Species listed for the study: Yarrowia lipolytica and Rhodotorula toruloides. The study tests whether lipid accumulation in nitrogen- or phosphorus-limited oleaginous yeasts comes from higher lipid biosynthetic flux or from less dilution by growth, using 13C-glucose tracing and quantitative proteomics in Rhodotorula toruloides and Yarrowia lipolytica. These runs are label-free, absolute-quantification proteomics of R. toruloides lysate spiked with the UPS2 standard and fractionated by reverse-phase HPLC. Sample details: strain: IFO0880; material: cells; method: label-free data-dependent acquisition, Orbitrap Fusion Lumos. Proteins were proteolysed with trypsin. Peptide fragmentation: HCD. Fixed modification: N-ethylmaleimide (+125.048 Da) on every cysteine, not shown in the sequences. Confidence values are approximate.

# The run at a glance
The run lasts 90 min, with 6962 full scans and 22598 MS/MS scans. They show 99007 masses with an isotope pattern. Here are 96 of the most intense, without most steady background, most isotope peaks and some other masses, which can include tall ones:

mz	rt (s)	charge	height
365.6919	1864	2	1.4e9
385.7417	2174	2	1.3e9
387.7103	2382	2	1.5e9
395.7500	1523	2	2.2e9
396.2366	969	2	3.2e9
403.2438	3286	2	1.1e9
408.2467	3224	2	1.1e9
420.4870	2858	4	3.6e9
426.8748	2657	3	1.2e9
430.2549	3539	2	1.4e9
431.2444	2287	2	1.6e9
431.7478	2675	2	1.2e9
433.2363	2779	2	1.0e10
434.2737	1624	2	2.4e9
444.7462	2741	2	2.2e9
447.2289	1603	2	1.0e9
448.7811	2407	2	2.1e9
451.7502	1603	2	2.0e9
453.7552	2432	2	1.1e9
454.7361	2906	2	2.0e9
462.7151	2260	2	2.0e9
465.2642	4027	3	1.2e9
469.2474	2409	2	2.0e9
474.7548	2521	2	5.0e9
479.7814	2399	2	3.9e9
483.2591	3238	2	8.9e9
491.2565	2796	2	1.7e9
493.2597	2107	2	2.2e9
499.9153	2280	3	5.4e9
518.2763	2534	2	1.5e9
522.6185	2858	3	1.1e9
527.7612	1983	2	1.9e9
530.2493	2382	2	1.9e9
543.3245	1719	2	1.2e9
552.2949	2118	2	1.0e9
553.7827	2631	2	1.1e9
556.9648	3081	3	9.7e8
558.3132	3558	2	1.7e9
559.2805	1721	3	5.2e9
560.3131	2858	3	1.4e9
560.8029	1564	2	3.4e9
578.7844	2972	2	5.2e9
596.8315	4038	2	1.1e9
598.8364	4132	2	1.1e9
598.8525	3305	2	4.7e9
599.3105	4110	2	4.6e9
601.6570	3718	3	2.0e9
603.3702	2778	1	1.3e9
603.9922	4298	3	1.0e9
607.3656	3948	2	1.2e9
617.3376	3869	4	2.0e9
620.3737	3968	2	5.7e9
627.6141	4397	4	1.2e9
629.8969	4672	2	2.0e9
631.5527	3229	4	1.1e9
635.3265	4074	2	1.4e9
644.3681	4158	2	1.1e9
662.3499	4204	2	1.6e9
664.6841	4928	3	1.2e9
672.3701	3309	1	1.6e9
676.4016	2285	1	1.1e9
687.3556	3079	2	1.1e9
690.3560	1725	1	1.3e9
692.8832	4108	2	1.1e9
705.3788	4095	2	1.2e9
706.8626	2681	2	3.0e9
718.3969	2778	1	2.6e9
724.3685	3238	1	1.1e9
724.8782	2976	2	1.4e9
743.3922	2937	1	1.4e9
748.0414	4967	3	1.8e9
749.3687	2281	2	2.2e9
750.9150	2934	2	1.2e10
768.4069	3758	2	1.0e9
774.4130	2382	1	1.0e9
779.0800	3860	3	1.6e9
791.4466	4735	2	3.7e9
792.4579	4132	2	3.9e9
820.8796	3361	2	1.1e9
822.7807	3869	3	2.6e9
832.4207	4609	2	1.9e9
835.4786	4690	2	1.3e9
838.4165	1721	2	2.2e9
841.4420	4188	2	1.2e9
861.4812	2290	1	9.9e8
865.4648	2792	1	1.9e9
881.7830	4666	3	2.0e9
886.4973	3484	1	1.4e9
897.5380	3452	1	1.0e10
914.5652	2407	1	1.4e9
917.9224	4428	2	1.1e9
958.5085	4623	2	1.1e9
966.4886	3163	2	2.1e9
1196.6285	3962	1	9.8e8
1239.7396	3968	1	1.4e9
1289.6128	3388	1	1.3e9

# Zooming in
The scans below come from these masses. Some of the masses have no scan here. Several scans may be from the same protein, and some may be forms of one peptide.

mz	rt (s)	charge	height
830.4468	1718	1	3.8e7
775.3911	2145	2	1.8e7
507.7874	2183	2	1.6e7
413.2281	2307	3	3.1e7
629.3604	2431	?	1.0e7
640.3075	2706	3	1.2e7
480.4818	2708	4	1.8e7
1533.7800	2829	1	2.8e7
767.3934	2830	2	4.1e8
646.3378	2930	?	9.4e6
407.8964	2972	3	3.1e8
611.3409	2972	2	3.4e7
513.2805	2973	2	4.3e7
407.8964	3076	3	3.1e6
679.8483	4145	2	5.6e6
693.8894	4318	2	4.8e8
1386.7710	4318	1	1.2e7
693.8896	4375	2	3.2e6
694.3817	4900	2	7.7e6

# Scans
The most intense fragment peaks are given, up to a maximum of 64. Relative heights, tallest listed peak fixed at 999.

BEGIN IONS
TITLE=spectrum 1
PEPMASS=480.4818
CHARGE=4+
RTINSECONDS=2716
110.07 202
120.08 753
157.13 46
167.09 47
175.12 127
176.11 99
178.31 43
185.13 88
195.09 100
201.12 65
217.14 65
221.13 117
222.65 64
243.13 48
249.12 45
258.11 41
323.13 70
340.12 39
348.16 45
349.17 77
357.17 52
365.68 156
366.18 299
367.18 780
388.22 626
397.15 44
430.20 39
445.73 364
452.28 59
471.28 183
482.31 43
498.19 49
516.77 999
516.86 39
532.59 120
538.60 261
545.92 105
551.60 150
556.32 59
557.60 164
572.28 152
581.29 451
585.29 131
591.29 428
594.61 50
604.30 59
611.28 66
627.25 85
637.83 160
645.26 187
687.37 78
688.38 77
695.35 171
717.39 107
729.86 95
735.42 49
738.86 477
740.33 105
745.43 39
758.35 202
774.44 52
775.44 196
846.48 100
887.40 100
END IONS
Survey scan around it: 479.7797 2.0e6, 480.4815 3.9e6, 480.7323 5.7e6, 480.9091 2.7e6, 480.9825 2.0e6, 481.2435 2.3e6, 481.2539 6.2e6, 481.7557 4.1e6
Candidates, best first: {"FTGHSDLEAADAMELRR": "high"}
Annotation: [(516.77, "y9²⁺"), (120.08, "imm. F"), (388.22, "y6²⁺"), (738.86, "y13²⁺"), (581.29, "y10²⁺"), (591.29, "y16³⁺"), (445.73, "y7²⁺"), (538.60, "y14³⁺"), (758.35, "b7"), (110.07, "imm. H"), (645.26, "b6"), (695.35, "y12²⁺"), (557.60, "y15³⁺"), (637.83, "y11²⁺"), (572.28, "y10-H2O²⁺"), (175.12, "y1"), (221.13, "a2"), (740.33, "b7-H2O"), (887.40, "b8"), (195.09, "int(GH)"), (729.86, "y13-H2O²⁺"), (627.25, "b6-H2O"), (687.37, "y5-NH3"), (323.13, "b6²⁺"), (222.65, "y3²⁺"), (556.32, "y4-NH3"), (243.13, "int(LE)"), (249.12, "b2"), (397.15, "int(GHSD)"), (258.11, "int(AAD)"), (340.12, "int(HSD)")]

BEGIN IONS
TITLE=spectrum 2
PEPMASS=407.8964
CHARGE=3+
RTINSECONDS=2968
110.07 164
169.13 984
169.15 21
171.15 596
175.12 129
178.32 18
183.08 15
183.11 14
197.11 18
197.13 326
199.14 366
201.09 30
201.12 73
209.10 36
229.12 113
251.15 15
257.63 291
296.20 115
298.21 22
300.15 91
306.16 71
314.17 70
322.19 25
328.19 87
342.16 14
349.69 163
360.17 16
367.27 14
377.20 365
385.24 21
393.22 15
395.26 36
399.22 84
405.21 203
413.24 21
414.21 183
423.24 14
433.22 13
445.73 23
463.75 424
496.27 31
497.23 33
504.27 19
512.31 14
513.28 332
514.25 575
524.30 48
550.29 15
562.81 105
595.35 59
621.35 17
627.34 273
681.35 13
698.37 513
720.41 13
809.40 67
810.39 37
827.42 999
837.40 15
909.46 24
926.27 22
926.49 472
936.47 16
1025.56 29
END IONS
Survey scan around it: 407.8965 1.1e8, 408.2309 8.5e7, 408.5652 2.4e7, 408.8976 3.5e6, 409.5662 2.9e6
Candidates, best first: {"PVVVEALHAMR": "high"}
Annotation: [(827.42, "y7"), (169.13, "a2"), (171.15, "int(VV-CO)"), (514.25, "y4"), (698.37, "y6"), (926.49, "y8"), (463.75, "y8²⁺"), (199.14, "int(VV)"), (377.20, "y3"), (513.28, "y9²⁺"), (197.13, "b2"), (257.63, "y4²⁺"), (627.34, "y5"), (405.21, "y7-H2O²⁺"), (414.21, "y7²⁺"), (110.07, "imm. H"), (349.69, "y6²⁺"), (175.12, "y1"), (296.20, "b3"), (229.12, "int(VE)"), (562.81, "y10²⁺"), (300.15, "int(VEA)"), (328.19, "int(VVE)"), (399.22, "int(VVEA)"), (201.12, "int(VE-CO)"), (306.16, "y2"), (314.17, "y5²⁺"), (809.40, "y7-H2O"), (595.35, "b6"), (524.30, "b5"), (810.39, "y7-NH3"), (395.26, "b4"), (209.10, "int(HA)"), (497.23, "y4-NH3"), (201.09, "int(EA)"), (1025.56, "y9"), (322.19, "int(ALH)"), (909.46, "y8-NH3"), (298.21, "int(VVV)"), (413.24, "int(VEAL)"), (360.17, "y3-NH3"), (393.22, "int(ALHA)"), (251.15, "int(LH)"), (183.08, "int(EA-H2O)"), (367.27, "a4"), (423.24, "b8²⁺"), (681.35, "y6-NH3")]

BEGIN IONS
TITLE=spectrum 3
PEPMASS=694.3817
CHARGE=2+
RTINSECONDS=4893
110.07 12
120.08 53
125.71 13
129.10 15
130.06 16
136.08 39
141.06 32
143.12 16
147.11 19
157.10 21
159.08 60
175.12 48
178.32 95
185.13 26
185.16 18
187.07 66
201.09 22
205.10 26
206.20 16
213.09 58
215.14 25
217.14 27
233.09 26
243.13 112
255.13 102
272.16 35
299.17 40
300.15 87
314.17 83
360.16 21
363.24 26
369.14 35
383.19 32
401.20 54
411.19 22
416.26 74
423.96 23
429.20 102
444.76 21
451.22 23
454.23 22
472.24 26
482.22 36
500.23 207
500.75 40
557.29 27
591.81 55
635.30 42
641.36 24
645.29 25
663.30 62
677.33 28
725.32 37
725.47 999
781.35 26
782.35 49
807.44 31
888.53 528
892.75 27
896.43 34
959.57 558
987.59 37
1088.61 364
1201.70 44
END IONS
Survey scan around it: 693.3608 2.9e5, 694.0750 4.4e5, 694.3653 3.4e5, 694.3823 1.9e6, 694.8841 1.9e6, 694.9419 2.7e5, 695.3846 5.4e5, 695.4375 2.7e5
Candidates, best first: {"N(deam)ALEAYPLVGAIR": "high"}
Annotation: [(725.47, "y7"), (959.57, "y9"), (888.53, "y8"), (1088.61, "y10"), (500.23, "b5"), (243.13, "int(LE)"), (429.20, "b4"), (300.15, "b3"), (314.17, "int(ALE)"), (416.26, "y4"), (187.07, "b2"), (663.30, "b6"), (159.08, "a2"), (401.20, "a4"), (175.12, "y1"), (1201.70, "y11"), (635.30, "a6"), (136.08, "imm. Y"), (482.22, "b5-H2O"), (272.16, "a3"), (472.24, "a5"), (185.13, "int(AL)"), (363.24, "y7²⁺"), (645.29, "b6-H2O"), (215.14, "int(LE-CO)"), (201.09, "int(EA)"), (411.19, "b4-H2O"), (157.10, "int(VG)"), (129.10, "int(VG-CO)")]

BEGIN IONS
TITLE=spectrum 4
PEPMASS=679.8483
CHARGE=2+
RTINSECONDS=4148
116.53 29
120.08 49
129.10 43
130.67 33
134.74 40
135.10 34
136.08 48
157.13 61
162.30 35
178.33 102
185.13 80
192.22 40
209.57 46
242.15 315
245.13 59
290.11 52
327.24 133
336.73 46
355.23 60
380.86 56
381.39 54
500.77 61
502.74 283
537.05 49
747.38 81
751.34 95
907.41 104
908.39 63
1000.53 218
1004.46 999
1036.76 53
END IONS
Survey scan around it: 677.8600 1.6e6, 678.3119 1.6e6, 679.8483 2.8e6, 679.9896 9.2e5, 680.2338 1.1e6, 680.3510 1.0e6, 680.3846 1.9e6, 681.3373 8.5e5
Candidates, best first: {"ALGLPGVNAEMMR": "fairly high"}
Annotation: [(1004.46, "y9"), (242.15, "b3"), (502.74, "y9²⁺"), (327.24, "a4"), (907.41, "y8"), (185.13, "b2"), (157.13, "a2"), (355.23, "b4")]

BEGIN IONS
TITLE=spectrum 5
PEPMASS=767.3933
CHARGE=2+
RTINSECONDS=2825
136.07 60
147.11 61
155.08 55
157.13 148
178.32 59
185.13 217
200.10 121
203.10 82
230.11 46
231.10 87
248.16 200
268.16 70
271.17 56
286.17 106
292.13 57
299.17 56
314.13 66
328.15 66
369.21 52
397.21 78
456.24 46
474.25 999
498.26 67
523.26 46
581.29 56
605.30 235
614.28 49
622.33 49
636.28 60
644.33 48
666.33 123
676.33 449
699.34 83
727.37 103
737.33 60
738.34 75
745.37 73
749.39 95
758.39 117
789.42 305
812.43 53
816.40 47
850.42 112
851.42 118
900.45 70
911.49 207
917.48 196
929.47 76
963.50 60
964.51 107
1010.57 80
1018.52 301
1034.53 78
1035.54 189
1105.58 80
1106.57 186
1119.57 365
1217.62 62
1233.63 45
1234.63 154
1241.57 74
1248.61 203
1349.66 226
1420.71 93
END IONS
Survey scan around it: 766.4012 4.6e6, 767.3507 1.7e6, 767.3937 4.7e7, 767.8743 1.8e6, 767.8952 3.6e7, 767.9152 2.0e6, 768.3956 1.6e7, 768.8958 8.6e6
Candidates, best first: {"IATETTQIAMPETK": "high"}
Annotation: [(474.25, "y4"), (676.33, "y6"), (1119.57, "y10"), (789.42, "y7"), (1018.52, "y9"), (605.30, "y5"), (1349.66, "y12"), (185.13, "b2"), (1248.61, "y11"), (248.16, "y2"), (917.48, "y8"), (157.13, "a2"), (666.33, "y12-H2O²⁺"), (758.39, "precursor-H2O²⁺"), (286.17, "b3"), (727.37, "b7-H2O"), (1420.71, "y13"), (231.10, "int(TE)"), (203.10, "int(TT)"), (397.21, "b4-H2O"), (745.37, "b7"), (268.16, "b3-H2O"), (900.45, "y8-NH3"), (498.26, "b5-H2O"), (328.15, "int(PET)"), (147.11, "y1"), (230.11, "int(TQ)"), (456.24, "y4-H2O")]

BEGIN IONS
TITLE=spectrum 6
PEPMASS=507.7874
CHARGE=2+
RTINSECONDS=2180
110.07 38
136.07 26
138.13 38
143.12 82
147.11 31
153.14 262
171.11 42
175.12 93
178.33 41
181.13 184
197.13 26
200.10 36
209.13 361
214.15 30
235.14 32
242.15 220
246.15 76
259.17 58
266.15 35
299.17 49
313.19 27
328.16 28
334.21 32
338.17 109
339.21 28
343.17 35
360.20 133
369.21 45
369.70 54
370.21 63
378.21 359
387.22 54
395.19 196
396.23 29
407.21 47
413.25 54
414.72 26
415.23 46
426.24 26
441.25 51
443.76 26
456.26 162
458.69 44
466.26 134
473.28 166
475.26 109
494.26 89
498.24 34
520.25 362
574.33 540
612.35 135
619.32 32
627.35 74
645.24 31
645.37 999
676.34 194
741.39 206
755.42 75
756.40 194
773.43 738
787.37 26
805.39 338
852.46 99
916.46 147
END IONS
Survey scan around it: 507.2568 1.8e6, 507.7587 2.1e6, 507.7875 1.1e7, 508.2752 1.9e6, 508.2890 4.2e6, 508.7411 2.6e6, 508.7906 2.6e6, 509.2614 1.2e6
Candidates, best first: {"AGIQATLNAR": "high"}
Annotation: [(645.37, "y6"), (773.43, "y7"), (574.33, "y5"), (378.21, "y7-H2O²⁺"), (242.15, "b3"), (756.40, "y7-NH3"), (473.28, "y4"), (456.26, "y4-NH3"), (360.20, "y3"), (175.12, "y1"), (143.12, "int(GI-CO)"), (246.15, "y2"), (755.42, "y7-H2O"), (627.35, "y6-H2O"), (370.21, "b4"), (387.22, "y7²⁺"), (413.25, "a5"), (441.25, "b5"), (299.17, "int(GIQ)"), (171.11, "int(GI)"), (200.10, "int(QA)"), (343.17, "y3-NH3"), (214.15, "a3"), (313.19, "int(IQA)"), (443.76, "y8²⁺")]

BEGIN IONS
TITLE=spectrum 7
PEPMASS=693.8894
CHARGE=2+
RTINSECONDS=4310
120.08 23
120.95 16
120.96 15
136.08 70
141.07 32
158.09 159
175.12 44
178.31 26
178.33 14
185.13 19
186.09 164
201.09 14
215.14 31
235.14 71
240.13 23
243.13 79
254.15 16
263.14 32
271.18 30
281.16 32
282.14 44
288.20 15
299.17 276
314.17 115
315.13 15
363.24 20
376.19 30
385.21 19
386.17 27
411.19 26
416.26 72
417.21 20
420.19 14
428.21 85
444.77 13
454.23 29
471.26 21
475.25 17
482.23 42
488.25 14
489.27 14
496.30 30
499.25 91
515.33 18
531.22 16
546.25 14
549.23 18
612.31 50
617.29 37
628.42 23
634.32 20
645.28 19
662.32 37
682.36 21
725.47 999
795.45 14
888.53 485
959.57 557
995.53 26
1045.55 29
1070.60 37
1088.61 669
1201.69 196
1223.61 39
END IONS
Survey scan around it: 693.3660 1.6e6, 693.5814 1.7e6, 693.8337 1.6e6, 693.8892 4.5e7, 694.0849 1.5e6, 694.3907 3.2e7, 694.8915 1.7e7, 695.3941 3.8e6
Relative to scan 3, this peptide measures about 0.98 Da lighter. Recurring here: that scan's y1, y4, y7, y7²⁺, y8, y9, y10 and y11. Shifted by that mass: scan 3's b2 to 186.09, b3 to 299.17, b4 to 428.21, b5 to 499.25, b6 to 662.32.
Candidates, best first: {"NALEAYPLVGAIR": "high"}
Annotation: [(725.47, "y7"), (1088.61, "y10"), (959.57, "y9"), (888.53, "y8"), (299.17, "b3"), (1201.69, "y11"), (186.09, "b2"), (158.09, "a2"), (314.17, "int(ALE)"), (499.25, "b5"), (428.21, "b4"), (243.13, "int(LE)"), (416.26, "y4"), (136.08, "imm. Y"), (175.12, "y1"), (282.14, "b3-NH3"), (482.23, "b5-NH3"), (1070.60, "y10-H2O"), (662.32, "b6"), (281.16, "b3-H2O"), (215.14, "int(LE-CO)"), (271.18, "a3"), (411.19, "b4-NH3"), (628.42, "y6"), (471.26, "a5"), (634.32, "a6"), (363.24, "y7²⁺"), (645.28, "b6-NH3"), (385.21, "int(ALEA)"), (185.13, "int(AL)"), (515.33, "y5"), (288.20, "y2"), (201.09, "int(EA)"), (444.77, "y8²⁺")]
Further peaks fit a co-eluting peptide: VYVGETHNPSFAGGMPMAELADHIAR [z=4] - b2 263.14, y4 496.30, y6 682.36, y7 795.45, y9 995.53, y11 1223.61

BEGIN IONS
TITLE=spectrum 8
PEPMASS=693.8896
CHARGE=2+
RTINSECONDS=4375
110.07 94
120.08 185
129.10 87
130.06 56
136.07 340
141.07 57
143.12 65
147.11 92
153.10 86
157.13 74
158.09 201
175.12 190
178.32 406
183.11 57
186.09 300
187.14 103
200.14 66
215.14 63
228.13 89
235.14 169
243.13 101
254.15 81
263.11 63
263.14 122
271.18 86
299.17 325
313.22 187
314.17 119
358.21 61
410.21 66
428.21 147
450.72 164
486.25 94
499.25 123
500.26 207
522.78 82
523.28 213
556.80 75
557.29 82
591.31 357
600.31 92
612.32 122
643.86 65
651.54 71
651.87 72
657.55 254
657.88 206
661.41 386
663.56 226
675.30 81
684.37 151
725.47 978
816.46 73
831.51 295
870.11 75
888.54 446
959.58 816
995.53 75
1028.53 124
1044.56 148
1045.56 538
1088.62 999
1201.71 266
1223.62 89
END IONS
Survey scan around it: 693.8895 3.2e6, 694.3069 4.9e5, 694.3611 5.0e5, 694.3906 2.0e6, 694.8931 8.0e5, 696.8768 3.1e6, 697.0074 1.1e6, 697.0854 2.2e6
Same precursor as scan 7. The peaks in common include scan 7's b4, b5, y1, y7, y8, y9, y10 and y11.
Candidates, best first: {"NALEAYPLVGAIR": "high"}
Annotation: [(1088.62, "y10"), (725.47, "y7"), (959.58, "y9"), (888.54, "y8"), (136.07, "imm. Y"), (299.17, "b3"), (186.09, "b2"), (1201.71, "y11"), (158.09, "a2"), (175.12, "y1"), (428.21, "b4"), (1028.53, "b10"), (499.25, "b5"), (314.17, "int(ALE)"), (243.13, "int(LE)"), (228.13, "int(VGA)"), (271.18, "a3"), (410.21, "b4-H2O"), (215.14, "int(LE-CO)")]

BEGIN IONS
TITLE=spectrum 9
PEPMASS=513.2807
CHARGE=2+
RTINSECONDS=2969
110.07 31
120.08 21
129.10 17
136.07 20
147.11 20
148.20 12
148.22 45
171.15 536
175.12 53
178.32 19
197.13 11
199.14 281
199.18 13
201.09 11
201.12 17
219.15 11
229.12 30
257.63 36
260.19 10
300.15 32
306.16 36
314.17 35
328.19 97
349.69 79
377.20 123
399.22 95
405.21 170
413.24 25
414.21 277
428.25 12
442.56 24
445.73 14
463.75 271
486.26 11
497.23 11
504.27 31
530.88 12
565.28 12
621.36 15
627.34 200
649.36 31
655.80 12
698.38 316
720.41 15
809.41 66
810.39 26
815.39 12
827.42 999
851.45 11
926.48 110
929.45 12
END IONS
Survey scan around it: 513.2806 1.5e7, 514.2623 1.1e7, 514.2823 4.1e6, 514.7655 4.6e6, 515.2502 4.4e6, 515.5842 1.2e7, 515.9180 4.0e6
Compared with scan 2, this peptide measures about 196.12 Da lighter. The two peak together, so the shorter may have broken off the longer in the ion source. The peaks in common include that scan's y5, y5²⁺, y6, y6²⁺, y7, y7²⁺, y8 and y8²⁺. Shifted by that mass: scan 2's b4 to 199.14 (b2 here), b5 to 328.19 (b3 here), b6 to 399.22 (b4 here).
Candidates, best first: {"VVEALHAMR": "high"}
Annotation: [(827.42, "y7"), (171.15, "a2"), (698.38, "y6"), (199.14, "b2"), (414.21, "y7²⁺"), (463.75, "y8²⁺"), (627.34, "y5"), (405.21, "y7-H2O²⁺"), (377.20, "y3"), (926.48, "y8"), (328.19, "b3"), (399.22, "b4"), (349.69, "y6²⁺"), (809.41, "y7-H2O"), (175.12, "y1"), (257.63, "y4²⁺"), (306.16, "y2"), (314.17, "y5²⁺"), (300.15, "int(VEA)"), (649.36, "b6"), (504.27, "precursor-H2O²⁺"), (110.07, "imm. H"), (229.12, "int(VE)"), (810.39, "y7-NH3"), (413.24, "int(VEAL)"), (201.12, "int(VE-CO)"), (201.09, "int(EA)"), (497.23, "y4-NH3")]

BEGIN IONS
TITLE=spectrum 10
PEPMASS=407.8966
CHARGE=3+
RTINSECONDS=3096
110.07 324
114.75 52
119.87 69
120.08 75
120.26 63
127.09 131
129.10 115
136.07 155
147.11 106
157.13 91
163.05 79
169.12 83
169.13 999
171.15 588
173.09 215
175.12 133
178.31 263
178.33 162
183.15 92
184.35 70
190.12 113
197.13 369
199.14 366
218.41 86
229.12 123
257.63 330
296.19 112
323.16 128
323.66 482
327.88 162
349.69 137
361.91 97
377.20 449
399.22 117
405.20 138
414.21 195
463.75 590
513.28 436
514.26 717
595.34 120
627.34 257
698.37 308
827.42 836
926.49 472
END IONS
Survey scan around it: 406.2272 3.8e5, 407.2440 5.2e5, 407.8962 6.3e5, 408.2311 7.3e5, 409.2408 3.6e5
The same precursor as scan 2, but 2 min later. Recurring here: that scan's y5, y6, y6²⁺, y7, y7²⁺, y8, y8²⁺ and y9²⁺.
Candidates, best first: {"PVVVEALHAMR": "high"}
Annotation: [(169.13, "a2"), (827.42, "y7"), (514.26, "y4"), (463.75, "y8²⁺"), (171.15, "int(VV-CO)"), (926.49, "y8"), (377.20, "y3"), (513.28, "y9²⁺"), (197.13, "b2"), (199.14, "int(VV)"), (257.63, "y4²⁺"), (110.07, "imm. H"), (698.37, "y6"), (627.34, "y5"), (414.21, "y7²⁺"), (405.20, "y7-H2O²⁺"), (349.69, "y6²⁺"), (175.12, "y1"), (229.12, "int(VE)"), (595.34, "b6"), (296.19, "b3")]

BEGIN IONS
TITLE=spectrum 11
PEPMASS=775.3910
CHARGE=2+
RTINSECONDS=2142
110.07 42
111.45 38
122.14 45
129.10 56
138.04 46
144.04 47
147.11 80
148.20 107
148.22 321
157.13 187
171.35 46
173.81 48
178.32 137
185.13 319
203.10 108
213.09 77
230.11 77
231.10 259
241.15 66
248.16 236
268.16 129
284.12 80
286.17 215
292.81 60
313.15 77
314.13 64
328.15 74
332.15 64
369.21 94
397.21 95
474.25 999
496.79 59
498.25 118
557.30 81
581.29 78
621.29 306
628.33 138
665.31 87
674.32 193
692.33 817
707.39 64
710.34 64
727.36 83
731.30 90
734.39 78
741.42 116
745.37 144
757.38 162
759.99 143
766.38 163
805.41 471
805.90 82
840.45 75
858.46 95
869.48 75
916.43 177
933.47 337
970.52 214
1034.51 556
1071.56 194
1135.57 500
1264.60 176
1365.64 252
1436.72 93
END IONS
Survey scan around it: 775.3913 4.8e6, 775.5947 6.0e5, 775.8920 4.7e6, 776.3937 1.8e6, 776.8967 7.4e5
Relative to scan 5, the neutral mass is about 16.00 Da heavier. Shared peaks include scan 5's b2, b3, b7, y1, y2 and y4. Moved by the same mass: scan 5's y5 to 621.29, y6 to 692.33, y7 to 805.41, y8 to 933.47, y9 to 1034.51.
Candidates, best first: {"IATETTQIAM(ox)PETK": "high"}
Annotation: [(474.25, "y4"), (692.33, "y6"), (1034.51, "y9"), (1135.57, "y10"), (805.41, "y7"), (933.47, "y8"), (185.13, "b2"), (621.29, "y5"), (231.10, "int(TE)"), (1365.64, "y12"), (248.16, "y2"), (286.17, "b3"), (970.52, "y9-CH4SO"), (1071.56, "y10-CH4SO"), (674.32, "y6-H2O"), (157.13, "a2"), (916.43, "y8-NH3"), (1264.60, "y11"), (766.38, "precursor-H2O²⁺"), (745.37, "b7"), (628.33, "y6-CH4SO"), (268.16, "b3-H2O"), (498.25, "b5-H2O"), (741.42, "y7-CH4SO"), (203.10, "int(TT)"), (858.46, "b8"), (397.21, "b4-H2O"), (727.36, "b7-H2O"), (147.11, "y1"), (213.09, "int(TE-H2O)"), (840.45, "b8-H2O"), (328.15, "int(PET)"), (314.13, "int(TET-H2O)"), (332.15, "int(TET)"), (710.34, "y13-NH3²⁺"), (129.10, "y1-H2O")]

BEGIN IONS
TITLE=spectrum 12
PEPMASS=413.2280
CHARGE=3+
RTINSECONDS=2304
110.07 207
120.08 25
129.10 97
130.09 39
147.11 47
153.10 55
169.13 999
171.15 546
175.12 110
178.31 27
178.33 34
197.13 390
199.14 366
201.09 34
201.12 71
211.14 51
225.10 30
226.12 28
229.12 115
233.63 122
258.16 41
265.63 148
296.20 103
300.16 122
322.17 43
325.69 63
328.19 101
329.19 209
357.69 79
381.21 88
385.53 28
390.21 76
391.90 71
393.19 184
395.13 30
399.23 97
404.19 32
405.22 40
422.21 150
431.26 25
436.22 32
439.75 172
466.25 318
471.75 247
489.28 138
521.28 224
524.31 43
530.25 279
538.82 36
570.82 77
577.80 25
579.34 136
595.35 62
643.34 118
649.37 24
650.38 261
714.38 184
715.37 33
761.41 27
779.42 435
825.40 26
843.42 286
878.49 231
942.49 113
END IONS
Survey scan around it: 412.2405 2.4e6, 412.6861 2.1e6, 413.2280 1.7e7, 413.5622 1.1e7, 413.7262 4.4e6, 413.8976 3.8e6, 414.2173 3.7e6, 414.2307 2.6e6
Compared with scan 10, this peptide measures about 15.99 Da heavier. Recurring here: that scan's b2, b3, b6 and y1. Moved by the same mass, divided by the ion's charge: scan 10's y3 to 393.19, y4 to 530.25, y4²⁺ to 265.63, y5 to 643.34, y6 to 714.38.
Candidates, best first: {"PVVVEALHAM(ox)R": "high"}
Annotation: [(169.13, "a2"), (171.15, "int(VV-CO)"), (779.42, "y7-CH4SO"), (197.13, "b2"), (199.14, "int(VV)"), (466.25, "y4-CH4SO"), (843.42, "y7"), (530.25, "y4"), (650.38, "y6-CH4SO"), (471.75, "y8²⁺"), (878.49, "y8-CH4SO"), (521.28, "y9²⁺"), (329.19, "y3-CH4SO"), (110.07, "imm. H"), (393.19, "y3"), (714.38, "y6"), (439.75, "y8-CH4SO²⁺"), (422.21, "y7²⁺"), (265.63, "y4²⁺"), (489.28, "y9-CH4SO²⁺"), (579.34, "y5-CH4SO"), (300.16, "int(VEA)"), (233.63, "y4-CH4SO²⁺"), (643.34, "y5"), (229.12, "int(VE)"), (942.49, "y8"), (175.12, "y1"), (296.20, "b3"), (328.19, "int(VVE)"), (399.23, "int(VVEA)"), (357.69, "y6²⁺"), (570.82, "y10²⁺"), (390.21, "y7-CH4SO²⁺"), (201.12, "int(VE-CO)"), (391.90, "precursor-CH4SO³⁺"), (325.69, "y6-CH4SO²⁺"), (595.35, "b6"), (524.31, "b5"), (322.17, "y5²⁺"), (258.16, "y2-CH4SO"), (538.82, "y10-CH4SO²⁺"), (201.09, "int(EA)"), (825.40, "y7-H2O")]

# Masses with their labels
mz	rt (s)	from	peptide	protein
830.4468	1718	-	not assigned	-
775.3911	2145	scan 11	IATETTQIAM(ox)PETK	3-hydroxyisobutyryl-CoA hydrolase (A0A0K3CH59)
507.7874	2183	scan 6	AGIQATLNAR	DNA replication licensing factor MCM6 (A0A2T0A5L5)
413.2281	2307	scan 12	PVVVEALHAM(ox)R	3-hydroxyisobutyryl-CoA hydrolase (A0A0K3CH59)
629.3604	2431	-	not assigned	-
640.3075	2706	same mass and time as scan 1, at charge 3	FTGHSDLEAADAMELRR	3-hydroxyisobutyryl-CoA hydrolase (A0A0K3CH59)
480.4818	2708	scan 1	FTGHSDLEAADAMELRR	3-hydroxyisobutyryl-CoA hydrolase (A0A0K3CH59)
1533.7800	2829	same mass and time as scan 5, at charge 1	IATETTQIAMPETK	3-hydroxyisobutyryl-CoA hydrolase (A0A0K3CH59)
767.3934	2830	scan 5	IATETTQIAMPETK	3-hydroxyisobutyryl-CoA hydrolase (A0A0K3CH59)
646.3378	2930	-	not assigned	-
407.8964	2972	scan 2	PVVVEALHAMR	3-hydroxyisobutyryl-CoA hydrolase (A0A0K3CH59)
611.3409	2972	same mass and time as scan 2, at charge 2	PVVVEALHAMR	3-hydroxyisobutyryl-CoA hydrolase (A0A0K3CH59)
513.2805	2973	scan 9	VVEALHAMR	3-hydroxyisobutyryl-CoA hydrolase (A0A0K3CH59)
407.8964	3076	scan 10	PVVVEALHAMR	3-hydroxyisobutyryl-CoA hydrolase (A0A0K3CH59)
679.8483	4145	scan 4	ALGLPGVNAEMMR	DNA replication licensing factor MCM6 (A0A2T0A5L5)
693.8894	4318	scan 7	NALEAYPLVGAIR	3-hydroxyisobutyryl-CoA hydrolase (A0A0K3CH59)
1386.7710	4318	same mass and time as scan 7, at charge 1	NALEAYPLVGAIR	3-hydroxyisobutyryl-CoA hydrolase (A0A0K3CH59)
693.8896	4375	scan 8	NALEAYPLVGAIR	3-hydroxyisobutyryl-CoA hydrolase (A0A0K3CH59)
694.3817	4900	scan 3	N(deam)ALEAYPLVGAIR	3-hydroxyisobutyryl-CoA hydrolase (A0A0K3CH59)

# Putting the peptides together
- Scans 1, 2, 3, 5, 7, 8, 9, 10, 11 and 12: 5 peptides of 3-hydroxyisobutyryl-CoA hydrolase (FGENESH: predicted gene_7.106, A0A0K3CH59). These scans cover residues 53-63, 175-188, 274-286 and 327-343 of its 541 residues.
- Scans 4 and 6: 2 peptides of DNA replication licensing factor MCM6 (AAT19DRAFT_16051, A0A2T0A5L5). These scans cover residues 334-346 and 575-584 of its 917 residues.